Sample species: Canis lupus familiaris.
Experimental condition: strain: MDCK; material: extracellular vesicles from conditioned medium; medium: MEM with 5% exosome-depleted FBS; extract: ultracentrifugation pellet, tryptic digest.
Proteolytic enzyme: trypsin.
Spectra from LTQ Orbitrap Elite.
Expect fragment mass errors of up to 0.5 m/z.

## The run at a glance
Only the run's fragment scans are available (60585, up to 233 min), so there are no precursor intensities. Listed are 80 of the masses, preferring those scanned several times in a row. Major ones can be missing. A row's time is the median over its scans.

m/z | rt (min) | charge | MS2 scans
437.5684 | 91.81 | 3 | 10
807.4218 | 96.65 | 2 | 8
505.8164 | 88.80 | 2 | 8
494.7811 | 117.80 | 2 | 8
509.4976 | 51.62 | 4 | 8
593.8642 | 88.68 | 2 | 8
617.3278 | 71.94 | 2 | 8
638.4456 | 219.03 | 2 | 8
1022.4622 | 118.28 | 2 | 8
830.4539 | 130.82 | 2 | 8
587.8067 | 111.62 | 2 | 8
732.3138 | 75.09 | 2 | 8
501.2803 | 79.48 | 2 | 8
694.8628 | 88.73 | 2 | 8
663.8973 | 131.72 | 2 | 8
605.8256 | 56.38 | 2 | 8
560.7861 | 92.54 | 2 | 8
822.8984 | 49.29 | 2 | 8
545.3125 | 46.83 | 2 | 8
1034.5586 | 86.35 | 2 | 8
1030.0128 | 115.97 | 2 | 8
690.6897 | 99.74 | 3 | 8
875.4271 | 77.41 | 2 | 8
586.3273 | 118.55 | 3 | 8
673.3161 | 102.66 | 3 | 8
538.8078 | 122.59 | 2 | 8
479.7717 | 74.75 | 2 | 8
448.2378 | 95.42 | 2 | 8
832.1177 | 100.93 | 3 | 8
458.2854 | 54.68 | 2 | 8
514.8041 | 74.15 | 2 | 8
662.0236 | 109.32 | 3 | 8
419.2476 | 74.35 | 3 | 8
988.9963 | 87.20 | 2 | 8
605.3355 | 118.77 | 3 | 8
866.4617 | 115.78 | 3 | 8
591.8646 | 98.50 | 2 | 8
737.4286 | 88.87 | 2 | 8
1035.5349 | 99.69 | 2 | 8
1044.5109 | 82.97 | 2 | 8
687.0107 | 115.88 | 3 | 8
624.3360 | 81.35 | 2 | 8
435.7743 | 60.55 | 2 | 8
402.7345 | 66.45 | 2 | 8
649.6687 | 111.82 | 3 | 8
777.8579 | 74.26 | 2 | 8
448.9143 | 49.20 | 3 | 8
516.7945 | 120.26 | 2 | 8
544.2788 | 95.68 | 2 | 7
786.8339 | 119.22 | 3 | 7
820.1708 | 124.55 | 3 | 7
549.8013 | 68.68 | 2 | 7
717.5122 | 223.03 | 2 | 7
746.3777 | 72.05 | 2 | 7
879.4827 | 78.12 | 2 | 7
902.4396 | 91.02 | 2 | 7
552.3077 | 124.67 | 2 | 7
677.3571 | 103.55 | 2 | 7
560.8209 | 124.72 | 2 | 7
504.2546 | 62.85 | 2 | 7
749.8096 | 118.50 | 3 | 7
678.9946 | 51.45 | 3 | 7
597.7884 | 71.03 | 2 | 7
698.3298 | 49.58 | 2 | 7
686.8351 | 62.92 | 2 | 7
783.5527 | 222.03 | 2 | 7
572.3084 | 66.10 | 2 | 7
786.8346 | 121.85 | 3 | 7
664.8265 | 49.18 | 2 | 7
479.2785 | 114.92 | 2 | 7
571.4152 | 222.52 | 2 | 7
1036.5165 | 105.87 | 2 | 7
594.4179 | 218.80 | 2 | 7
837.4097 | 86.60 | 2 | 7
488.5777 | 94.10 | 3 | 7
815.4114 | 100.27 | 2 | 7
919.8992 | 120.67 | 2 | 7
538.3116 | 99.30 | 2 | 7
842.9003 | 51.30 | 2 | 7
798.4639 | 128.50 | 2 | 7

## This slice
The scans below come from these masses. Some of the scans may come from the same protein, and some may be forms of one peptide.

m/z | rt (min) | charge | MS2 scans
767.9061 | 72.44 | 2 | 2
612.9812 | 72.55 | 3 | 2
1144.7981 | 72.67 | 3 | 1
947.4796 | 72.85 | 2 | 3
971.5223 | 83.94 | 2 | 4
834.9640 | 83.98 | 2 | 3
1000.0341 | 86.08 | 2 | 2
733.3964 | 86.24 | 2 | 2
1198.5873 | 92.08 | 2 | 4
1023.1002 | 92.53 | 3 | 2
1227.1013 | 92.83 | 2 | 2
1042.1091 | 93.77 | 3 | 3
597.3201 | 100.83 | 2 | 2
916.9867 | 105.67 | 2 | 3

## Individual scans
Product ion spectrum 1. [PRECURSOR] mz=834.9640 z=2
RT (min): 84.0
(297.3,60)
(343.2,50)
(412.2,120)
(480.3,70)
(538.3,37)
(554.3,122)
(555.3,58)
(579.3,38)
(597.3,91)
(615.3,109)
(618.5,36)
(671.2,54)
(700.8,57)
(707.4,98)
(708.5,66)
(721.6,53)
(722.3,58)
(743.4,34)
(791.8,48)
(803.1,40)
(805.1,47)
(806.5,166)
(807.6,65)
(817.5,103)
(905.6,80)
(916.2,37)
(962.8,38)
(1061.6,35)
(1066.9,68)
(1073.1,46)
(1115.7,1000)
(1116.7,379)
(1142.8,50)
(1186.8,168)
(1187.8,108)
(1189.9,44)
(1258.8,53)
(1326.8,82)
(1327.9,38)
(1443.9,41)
Proposed peptide: PQADAAPLVVQVHPAR
Match probability: 0.99
Interpreted peaks:
343.2	y3
480.3	y4
579.3	y5
707.4	y6
806.5	y7
905.6	y8
1115.7	y10
1186.8	y11
1443.9	y14
297.3	b3
412.2	b4
554.3	b6
1189.9	b12
1326.8	b13
555.3	b6 M+1
807.6	y7 M+1
1116.7	y10 M+1
1187.8	y11 M+1
1327.9	b13 M+1

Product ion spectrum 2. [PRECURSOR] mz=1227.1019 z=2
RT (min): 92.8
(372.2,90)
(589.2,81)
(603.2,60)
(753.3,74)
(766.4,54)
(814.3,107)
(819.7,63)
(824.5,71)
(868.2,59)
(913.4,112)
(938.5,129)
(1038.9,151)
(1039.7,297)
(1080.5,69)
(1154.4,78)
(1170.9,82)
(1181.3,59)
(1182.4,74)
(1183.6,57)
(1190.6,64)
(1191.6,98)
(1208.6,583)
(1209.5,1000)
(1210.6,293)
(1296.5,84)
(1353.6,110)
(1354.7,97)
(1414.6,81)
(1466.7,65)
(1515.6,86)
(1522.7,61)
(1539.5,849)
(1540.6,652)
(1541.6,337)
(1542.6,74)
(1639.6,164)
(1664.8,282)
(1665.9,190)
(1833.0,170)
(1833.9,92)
Proposed peptide: [+57.0215]-C[+57.0215]SATGSPAPTLQWTGGPGGQIPQK
Match probability: 0.35
Interpreted peaks:
372.2	y3
824.5	y8
938.5	y10
1353.6	y13
1466.7	y14
1664.8	y16
1833.0	y18
1414.6	b13
1515.6	b14
1208.6	y12-NH3
603.2	b6-H2O
1039.7	y21(2+) or y11
1354.7	y13 M+1
1665.9	y16 M+1
1833.9	y18 M+1

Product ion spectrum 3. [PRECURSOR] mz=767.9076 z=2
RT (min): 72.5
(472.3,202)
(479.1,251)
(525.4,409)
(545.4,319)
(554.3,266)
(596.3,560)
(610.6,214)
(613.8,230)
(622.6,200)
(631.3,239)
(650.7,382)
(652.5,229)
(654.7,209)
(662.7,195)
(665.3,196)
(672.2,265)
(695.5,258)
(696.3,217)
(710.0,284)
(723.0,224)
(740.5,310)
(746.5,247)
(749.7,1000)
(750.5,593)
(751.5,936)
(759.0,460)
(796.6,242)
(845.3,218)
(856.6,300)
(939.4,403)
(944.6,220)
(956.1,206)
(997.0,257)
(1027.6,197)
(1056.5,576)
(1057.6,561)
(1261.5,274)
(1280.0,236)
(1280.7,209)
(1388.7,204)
Proposed peptide: VRPGADVTFIC[+57.0215]TAK
Match probability: 0.99
Interpreted peaks:
479.1	y4
939.4	y8
596.3	b6
695.5	b7
796.6	b8
472.3	b9(2+)
1056.5	b10
1388.7	b13
759.0	prec-H2O(2+)

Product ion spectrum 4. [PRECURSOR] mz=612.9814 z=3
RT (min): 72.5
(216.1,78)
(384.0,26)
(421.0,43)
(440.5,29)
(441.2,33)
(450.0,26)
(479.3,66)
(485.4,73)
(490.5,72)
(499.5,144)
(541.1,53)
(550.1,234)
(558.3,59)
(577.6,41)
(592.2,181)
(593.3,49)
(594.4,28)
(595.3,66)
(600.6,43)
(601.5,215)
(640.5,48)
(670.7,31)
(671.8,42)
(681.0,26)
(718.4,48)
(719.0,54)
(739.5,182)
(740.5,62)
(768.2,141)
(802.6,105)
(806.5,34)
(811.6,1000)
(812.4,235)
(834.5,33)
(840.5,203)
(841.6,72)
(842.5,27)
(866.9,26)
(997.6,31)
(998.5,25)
Proposed peptide: SQSVRPGADVTFIC[+57.0215]TAK
Match probability: 0.99
Interpreted peaks:
479.3	y4
739.5	y6
840.5	y7
640.5	y12(2+)
718.4	y13(2+)
768.2	y14(2+)
811.6	y15(2+)
216.1	b2
558.3	b5
450.0	b9(2+)
997.6	b10
499.5	b10(2+)
550.1	b11(2+)
802.6	y15-H2O(2+)
592.2	y5 or y11(2+)
740.5	y6 M+1
841.6	y7 M+1

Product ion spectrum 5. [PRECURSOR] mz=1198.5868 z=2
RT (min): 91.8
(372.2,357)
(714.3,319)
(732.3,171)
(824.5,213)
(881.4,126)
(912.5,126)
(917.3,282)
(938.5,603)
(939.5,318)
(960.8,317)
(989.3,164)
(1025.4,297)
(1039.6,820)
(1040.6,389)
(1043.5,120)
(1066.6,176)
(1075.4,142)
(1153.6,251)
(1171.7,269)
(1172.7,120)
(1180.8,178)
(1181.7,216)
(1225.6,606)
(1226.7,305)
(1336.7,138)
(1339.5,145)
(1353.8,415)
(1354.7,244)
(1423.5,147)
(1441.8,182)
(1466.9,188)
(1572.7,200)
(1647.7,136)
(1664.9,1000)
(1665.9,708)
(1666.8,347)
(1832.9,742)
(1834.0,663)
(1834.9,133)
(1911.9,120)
Proposed peptide: C[+57.0215]SATGSPAPTLQWTGGPGGQIPQK
Match probability: 0.99
Interpreted peaks:
372.2	y3
824.5	y8
881.4	y9
938.5	y10
1039.6	y11
1225.6	y12
1353.8	y13
1466.9	y14
1664.9	y16
1832.9	y18
917.3	y18(2+)
960.8	y19(2+)
989.3	y20(2+)
1075.4	y22(2+)
732.3	b8
1043.5	b11
1171.7	b12
1572.7	b16
1911.9	b20
1336.7	y13-NH3
714.3	b8-H2O
912.5	b10-H2O
1025.4	b11-H2O
1153.6	b12-H2O
1339.5	b13-H2O
1441.8	b14-NH3
939.5	y10 M+1
1040.6	y11 M+1
1172.7	b12 M+1
1226.7	y12 M+1
1354.7	y13 M+1
1665.9	y16 M+1
1834.0	y18 M+1

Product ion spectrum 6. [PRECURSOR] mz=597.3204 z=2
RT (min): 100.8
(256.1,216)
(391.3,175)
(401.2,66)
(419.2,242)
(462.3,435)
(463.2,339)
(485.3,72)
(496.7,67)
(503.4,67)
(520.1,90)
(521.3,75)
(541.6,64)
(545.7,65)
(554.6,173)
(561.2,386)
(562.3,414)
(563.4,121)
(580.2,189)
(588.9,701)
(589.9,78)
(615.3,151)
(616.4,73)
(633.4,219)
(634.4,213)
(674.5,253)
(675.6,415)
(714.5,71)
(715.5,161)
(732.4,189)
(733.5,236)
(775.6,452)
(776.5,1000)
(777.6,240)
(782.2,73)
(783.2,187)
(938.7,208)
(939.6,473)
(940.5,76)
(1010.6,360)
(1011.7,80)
Proposed peptide: SPAYTLVWTR
Match probability: 0.99
Interpreted peaks:
462.3	y3
561.2	y4
674.5	y5
775.6	y6
938.7	y7
256.1	b3
419.2	b4
633.4	b6
732.4	b7
401.2	b4-H2O
615.3	b6-H2O
714.5	b7-H2O
391.3	a4
616.4	b6-H2O M+1

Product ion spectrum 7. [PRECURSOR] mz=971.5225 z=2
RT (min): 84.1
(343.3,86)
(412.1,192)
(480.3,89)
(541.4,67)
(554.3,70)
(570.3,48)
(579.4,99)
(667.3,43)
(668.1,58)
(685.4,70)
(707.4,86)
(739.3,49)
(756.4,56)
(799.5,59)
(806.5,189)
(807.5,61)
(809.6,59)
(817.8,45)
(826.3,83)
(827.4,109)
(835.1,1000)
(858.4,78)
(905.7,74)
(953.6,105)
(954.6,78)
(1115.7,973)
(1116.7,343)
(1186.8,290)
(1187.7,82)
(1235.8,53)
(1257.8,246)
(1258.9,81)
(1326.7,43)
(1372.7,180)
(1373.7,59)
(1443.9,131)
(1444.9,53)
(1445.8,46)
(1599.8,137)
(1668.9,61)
Compared with scan 1, the neutral mass is about 273.12 Da heavier. Recurring here: scan 1's y4, y5, y6, y7, y8, y10, y11 and y14. Shifted by that mass: that scan's b3 to 570.3 (b5 here), b4 to 685.4 (b6 here), b6 to 827.4 (b8 here), b13 to 1599.8 (b15 here).
Proposed peptide: C[+57.0215]LPQADAAPLVVQVHPAR
Match probability: 0.99
Interpreted peaks:
343.3	y3
480.3	y4
579.4	y5
707.4	y6
806.5	y7
905.7	y8
1115.7	y10
1186.8	y11
1257.8	y12
1372.7	y13
1443.9	y14
835.1	y16(2+)
570.3	b5
685.4	b6
756.4	b7
827.4	b8
1235.8	b12
1599.8	b15
826.3	y16-H2O(2+)
667.3	b6-H2O
739.3	b7-NH3
799.5	a8
807.5	y7 M+1
1116.7	y10 M+1
1187.7	y11 M+1
1258.9	y12 M+1
1373.7	y13 M+1

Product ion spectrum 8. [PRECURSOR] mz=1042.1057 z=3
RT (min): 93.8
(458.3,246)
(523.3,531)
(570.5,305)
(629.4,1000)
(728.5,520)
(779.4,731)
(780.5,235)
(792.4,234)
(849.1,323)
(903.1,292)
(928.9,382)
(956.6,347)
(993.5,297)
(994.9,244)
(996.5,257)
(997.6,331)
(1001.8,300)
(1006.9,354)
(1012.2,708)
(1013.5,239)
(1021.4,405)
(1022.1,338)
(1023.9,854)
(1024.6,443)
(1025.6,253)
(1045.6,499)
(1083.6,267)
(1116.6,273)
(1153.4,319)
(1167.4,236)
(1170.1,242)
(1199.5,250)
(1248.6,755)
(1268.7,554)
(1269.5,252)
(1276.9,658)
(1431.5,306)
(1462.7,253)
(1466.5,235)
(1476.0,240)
Proposed peptide: [+57.0215]-C[+57.0215]TAC[+57.0215]ELGYAGQYC[+57.0215]EQC[+57.0215]APGYVGNPSVR
Match probability: 0.30
Interpreted peaks:
458.3	y4
629.4	y6
728.5	y7
1045.6	y10
523.3	y10(2+)
1116.6	y11
928.9	y16(2+)
1021.4	y18(2+)
1167.4	y21(2+)
792.4	b6
1012.2	b8
1083.6	b9
1268.7	b11
1431.5	b12
1248.6	b21(2+)
1476.0	b26(2+)
1466.5	b26-H2O(2+)
1276.9	b22(2+) or y12
1269.5	b11 M+1

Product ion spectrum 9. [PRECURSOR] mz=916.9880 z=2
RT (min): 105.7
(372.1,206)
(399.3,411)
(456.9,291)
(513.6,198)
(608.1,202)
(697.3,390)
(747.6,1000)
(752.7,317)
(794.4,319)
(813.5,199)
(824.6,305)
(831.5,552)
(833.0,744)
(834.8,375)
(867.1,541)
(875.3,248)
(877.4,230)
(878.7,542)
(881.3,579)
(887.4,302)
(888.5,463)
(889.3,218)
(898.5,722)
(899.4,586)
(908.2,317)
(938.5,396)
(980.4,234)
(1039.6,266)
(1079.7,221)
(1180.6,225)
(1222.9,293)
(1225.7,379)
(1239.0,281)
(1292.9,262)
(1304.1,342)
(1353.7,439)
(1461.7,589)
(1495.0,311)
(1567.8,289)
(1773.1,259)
Compared with scan 5, the neutral mass is about 563.20 Da lighter. Shared peaks include scan 5's y3, y8, y9, y10, y11, y12 and y13.
Proposed peptide: PAPTLQWTGGPGGQIPQK
Match probability: 0.99
Interpreted peaks:
372.1	y3
824.6	y8
881.3	y9
938.5	y10
1039.6	y11
1225.7	y12
1353.7	y13
1567.8	y15
833.0	y16(2+)
794.4	b7
1461.7	b15
877.4	b8-H2O
908.2	prec-H2O(2+)

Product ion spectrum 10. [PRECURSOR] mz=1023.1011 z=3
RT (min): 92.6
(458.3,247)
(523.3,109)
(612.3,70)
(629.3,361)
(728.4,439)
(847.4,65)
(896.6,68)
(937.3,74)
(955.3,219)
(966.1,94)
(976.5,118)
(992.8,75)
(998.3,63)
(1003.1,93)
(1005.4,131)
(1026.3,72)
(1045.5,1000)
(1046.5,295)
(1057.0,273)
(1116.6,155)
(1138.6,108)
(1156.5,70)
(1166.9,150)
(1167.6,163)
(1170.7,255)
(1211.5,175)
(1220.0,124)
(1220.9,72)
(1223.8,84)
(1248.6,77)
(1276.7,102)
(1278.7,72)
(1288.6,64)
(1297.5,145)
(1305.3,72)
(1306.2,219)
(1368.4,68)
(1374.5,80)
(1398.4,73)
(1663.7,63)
Proposed peptide: C[+57.0215]TAC[+57.0215]ELGYAGQYC[+57.0215]EQC[+57.0215]APGYVGNPSVR
Match probability: 0.99
Interpreted peaks:
458.3	y4
629.3	y6
728.4	y7
1045.5	y10
523.3	y10(2+)
1116.6	y11
1276.7	y12
847.4	y15(2+)
992.8	y17(2+)
1057.0	y19(2+)
1138.6	y20(2+)
1166.9	y21(2+)
1223.8	y22(2+)
1288.6	y23(2+)
1368.4	y24(2+)
955.3	b8
1026.3	b9
1211.5	b11
1374.5	b12
1663.7	b14
896.6	b15(2+)
976.5	b16(2+)
1170.7	b20(2+)
1220.0	b21(2+)
1248.6	b22(2+)
1305.3	b23(2+)
612.3	y6-NH3
937.3	b8-H2O
1003.1	b17-H2O(2+)
1046.5	y10 M+1

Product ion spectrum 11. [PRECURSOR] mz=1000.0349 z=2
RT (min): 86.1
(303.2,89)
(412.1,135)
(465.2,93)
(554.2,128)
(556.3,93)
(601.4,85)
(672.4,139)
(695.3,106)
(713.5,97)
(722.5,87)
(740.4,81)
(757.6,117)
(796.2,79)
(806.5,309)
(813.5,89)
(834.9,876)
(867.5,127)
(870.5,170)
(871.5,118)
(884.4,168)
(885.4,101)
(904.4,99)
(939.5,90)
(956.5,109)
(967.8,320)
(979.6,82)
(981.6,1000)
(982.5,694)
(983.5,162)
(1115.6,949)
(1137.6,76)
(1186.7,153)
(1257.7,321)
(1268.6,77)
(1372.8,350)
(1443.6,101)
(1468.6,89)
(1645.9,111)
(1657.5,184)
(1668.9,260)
Proposed peptide: [+57.0215]-C[+57.0215]LPQADAAPLVVQVHPAR
Match probability: 0.35
Interpreted peaks:
806.5	y7
1115.6	y10
1186.7	y11
1257.7	y12
1372.8	y13
722.5	y14(2+)
1668.9	y16
834.9	y16(2+)
556.3	b4
813.5	b7
884.4	b8
981.6	b9
713.5	y14-H2O(2+)
796.2	b7-NH3
867.5	b8-NH3
303.2	a2
885.4	b8 M+1
982.5	b9 M+1

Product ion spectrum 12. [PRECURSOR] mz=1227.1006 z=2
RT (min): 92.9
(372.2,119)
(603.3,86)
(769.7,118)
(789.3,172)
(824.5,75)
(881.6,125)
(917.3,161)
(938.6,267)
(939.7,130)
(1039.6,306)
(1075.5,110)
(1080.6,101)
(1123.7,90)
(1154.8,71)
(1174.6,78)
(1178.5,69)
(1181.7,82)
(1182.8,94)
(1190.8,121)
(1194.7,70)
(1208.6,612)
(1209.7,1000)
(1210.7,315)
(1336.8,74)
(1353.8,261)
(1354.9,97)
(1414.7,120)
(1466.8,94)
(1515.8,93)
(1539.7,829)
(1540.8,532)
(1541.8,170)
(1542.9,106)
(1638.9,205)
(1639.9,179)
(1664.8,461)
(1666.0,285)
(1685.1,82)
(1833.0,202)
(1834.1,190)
Proposed peptide: [+57.0215]-C[+57.0215]SATGSPAPTLQWTGGPGGQIPQK
Match probability: 0.35
Interpreted peaks:
372.2	y3
824.5	y8
881.6	y9
938.6	y10
1039.6	y11
1353.8	y13
1466.8	y14
1664.8	y16
1833.0	y18
917.3	y18(2+)
1075.5	y22(2+)
789.3	b8
1414.7	b13
1515.8	b14
1208.6	y12-NH3
1336.8	y13-NH3
603.3	b6-H2O
939.7	y10 M+1
1354.9	y13 M+1
1666.0	y16 M+1
1834.1	y18 M+1

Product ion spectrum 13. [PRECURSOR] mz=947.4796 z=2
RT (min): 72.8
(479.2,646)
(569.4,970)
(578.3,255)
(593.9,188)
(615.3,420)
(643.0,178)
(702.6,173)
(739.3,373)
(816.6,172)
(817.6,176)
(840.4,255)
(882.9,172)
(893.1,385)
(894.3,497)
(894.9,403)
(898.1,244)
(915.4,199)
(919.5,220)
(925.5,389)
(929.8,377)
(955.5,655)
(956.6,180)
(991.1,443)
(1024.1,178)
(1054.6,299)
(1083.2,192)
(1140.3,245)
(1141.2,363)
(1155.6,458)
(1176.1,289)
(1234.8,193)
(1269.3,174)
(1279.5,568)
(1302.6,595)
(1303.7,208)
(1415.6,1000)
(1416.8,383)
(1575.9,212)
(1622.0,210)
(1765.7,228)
Relative to scan 4, this peptide measures about 57.02 Da heavier. Recurring here: scan 4's y4 and y6. Shifted by that mass, divided by the ion's charge: scan 4's b5 to 615.3, b11(2+) to 578.3.
Proposed peptide: [+57.0215]-SQSVRPGADVTFIC[+57.0215]TAK
Match probability: 0.75
Interpreted peaks:
479.2	y4
739.3	y6
1279.5	y12
1622.0	y15
615.3	b5
955.5	b9
1155.6	b11
578.3	b11(2+)
1302.6	b12
1415.6	b13
1575.9	b14
643.0	b12-H2O(2+)
840.4	y7 or b8
1054.6	y9 or b10
956.6	b9 M+1
1303.7	b12 M+1
1416.8	b13 M+1

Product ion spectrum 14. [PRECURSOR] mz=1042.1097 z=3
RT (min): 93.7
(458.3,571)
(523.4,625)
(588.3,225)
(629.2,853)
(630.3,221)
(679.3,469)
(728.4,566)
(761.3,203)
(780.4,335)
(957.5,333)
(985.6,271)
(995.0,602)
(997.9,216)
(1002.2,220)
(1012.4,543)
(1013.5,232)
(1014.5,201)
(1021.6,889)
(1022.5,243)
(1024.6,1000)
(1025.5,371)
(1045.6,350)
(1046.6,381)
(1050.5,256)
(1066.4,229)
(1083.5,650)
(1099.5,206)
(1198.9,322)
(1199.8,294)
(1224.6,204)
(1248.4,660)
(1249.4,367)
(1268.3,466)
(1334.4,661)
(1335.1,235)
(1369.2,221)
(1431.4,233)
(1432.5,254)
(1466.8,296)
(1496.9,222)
Proposed peptide: [+57.0215]-C[+57.0215]TAC[+57.0215]ELGYAGQYC[+57.0215]EQC[+57.0215]APGYVGNPSVR
Match probability: 0.40
Interpreted peaks:
458.3	y4
629.2	y6
728.4	y7
1045.6	y10
523.4	y10(2+)
1021.6	y18(2+)
679.3	b5
1012.4	b8
1083.5	b9
1431.4	b12
1198.9	b20(2+)
1248.4	b21(2+)
1334.4	b23(2+)
1099.5	y11-NH3
1466.8	b26-H2O(2+)
1268.3	b22-H2O(2+) or b11
630.3	y6 M+1
1013.5	b8 M+1
1432.5	b12 M+1

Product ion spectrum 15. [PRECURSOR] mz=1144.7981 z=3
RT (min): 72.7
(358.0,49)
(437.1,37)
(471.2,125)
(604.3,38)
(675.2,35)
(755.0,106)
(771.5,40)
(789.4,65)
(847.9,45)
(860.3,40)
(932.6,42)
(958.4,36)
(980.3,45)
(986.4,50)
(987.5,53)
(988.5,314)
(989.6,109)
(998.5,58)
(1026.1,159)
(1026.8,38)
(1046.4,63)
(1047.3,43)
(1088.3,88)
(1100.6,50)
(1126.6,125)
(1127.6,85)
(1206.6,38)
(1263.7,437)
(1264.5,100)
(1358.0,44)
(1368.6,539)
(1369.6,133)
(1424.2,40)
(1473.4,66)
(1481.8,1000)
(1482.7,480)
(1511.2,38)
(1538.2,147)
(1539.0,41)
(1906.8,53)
Proposed peptide: [+57.0215]-DGQLPEPIGC[+57.0215]GC[+57.0215]DPQGSVSSQC[+57.0215]DAAGQC[+57.0215]HC[+57.0215]K
Match probability: 0.35
Interpreted peaks:
604.3	y4
789.4	y6
860.3	y7
1206.6	y10
755.0	y13(2+)
847.9	y15(2+)
1126.6	y20(2+)
1263.7	y23(2+)
1368.6	y25(2+)
1481.8	y27(2+)
1538.2	y28(2+)
1026.1	y28(3+)
358.0	b3
471.2	b4
1424.2	y26-H2O(2+)
1906.8	b18-H2O
988.5	y27(3+) or y18(2+)

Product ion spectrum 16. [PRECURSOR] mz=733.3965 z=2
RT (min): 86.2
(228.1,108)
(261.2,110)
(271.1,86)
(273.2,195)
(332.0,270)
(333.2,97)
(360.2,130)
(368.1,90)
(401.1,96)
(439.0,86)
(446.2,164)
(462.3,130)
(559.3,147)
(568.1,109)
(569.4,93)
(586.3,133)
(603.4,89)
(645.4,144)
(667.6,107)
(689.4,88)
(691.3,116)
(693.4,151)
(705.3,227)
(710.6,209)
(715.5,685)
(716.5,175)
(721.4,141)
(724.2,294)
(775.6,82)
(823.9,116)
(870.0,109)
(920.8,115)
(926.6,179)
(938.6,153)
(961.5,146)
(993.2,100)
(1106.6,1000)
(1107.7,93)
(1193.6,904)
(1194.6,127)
Proposed peptide: [+57.0215]-SKSPAYTLVWTR
Match probability: 0.30
Other contenders: SK[+57.0215]SPAYTLVWTR 0.10
Interpreted peaks (first sequence):
462.3	y3
775.6	y6
938.6	y7
1106.6	y9
1193.6	y10
273.2	b2
360.2	b3
691.3	b6
1107.7	y9 M+1
1194.6	y10 M+1

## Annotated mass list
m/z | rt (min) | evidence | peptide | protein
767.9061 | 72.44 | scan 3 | VRPGADVTFIC[+57.0215]TAK | Basement membrane-specific heparan sulfate proteoglycan core protein (A0A8C0RWF7)
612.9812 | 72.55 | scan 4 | SQSVRPGADVTFIC[+57.0215]TAK | Basement membrane-specific heparan sulfate proteoglycan core protein (A0A8C0RWF7)
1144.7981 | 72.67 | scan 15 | [+57.0215]-DGQLPEPIGC[+57.0215]GC[+57.0215]DPQGSVSSQC[+57.0215]DAAGQC[+57.0215]HC[+57.0215]K (only a guess) | Basement membrane-specific heparan sulfate proteoglycan core protein (A0A8C0RWF7), if the peptide is right
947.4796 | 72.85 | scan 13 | [+57.0215]-SQSVRPGADVTFIC[+57.0215]TAK (uncertain) | Basement membrane-specific heparan sulfate proteoglycan core protein (A0A8C0RWF7), if the peptide is right
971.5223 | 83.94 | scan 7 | C[+57.0215]LPQADAAPLVVQVHPAR | Basement membrane-specific heparan sulfate proteoglycan core protein (A0A8C0RWF7)
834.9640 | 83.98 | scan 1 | PQADAAPLVVQVHPAR | Basement membrane-specific heparan sulfate proteoglycan core protein (A0A8C0RWF7)
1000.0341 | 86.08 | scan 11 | [+57.0215]-C[+57.0215]LPQADAAPLVVQVHPAR (only a guess) | Basement membrane-specific heparan sulfate proteoglycan core protein (A0A8C0RWF7), if the peptide is right
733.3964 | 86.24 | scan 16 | [+57.0215]-SKSPAYTLVWTR (only a guess) | Basement membrane-specific heparan sulfate proteoglycan core protein (A0A8C0RWF7), if the peptide is right
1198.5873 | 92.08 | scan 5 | C[+57.0215]SATGSPAPTLQWTGGPGGQIPQK | Basement membrane-specific heparan sulfate proteoglycan core protein (A0A8C0RWF7)
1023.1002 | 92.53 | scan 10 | C[+57.0215]TAC[+57.0215]ELGYAGQYC[+57.0215]EQC[+57.0215]APGYVGNPSVR | Basement membrane-specific heparan sulfate proteoglycan core protein (A0A8C0RWF7)
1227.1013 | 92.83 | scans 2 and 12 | [+57.0215]-C[+57.0215]SATGSPAPTLQWTGGPGGQIPQK (only a guess) | Basement membrane-specific heparan sulfate proteoglycan core protein (A0A8C0RWF7), if the peptide is right
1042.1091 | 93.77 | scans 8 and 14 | [+57.0215]-C[+57.0215]TAC[+57.0215]ELGYAGQYC[+57.0215]EQC[+57.0215]APGYVGNPSVR (only a guess) | Basement membrane-specific heparan sulfate proteoglycan core protein (A0A8C0RWF7), if the peptide is right
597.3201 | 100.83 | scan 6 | SPAYTLVWTR | Basement membrane-specific heparan sulfate proteoglycan core protein (A0A8C0RWF7)
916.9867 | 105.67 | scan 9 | PAPTLQWTGGPGGQIPQK | Basement membrane-specific heparan sulfate proteoglycan core protein (A0A8C0RWF7)

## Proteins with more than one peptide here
- Scans 1, 3, 4, 5, 6, 7, 9 and 10: 8 peptides of Basement membrane-specific heparan sulfate proteoglycan core protein (A0A8C0RWF7). These scans cover residues 1413-1439, 1443-1460, 1555-1571, 1574-1583 and 1662-1685 of its 4074 residues. Scans 2, 8, 11, 12, 13, 14, 15 and 16 may belong here too.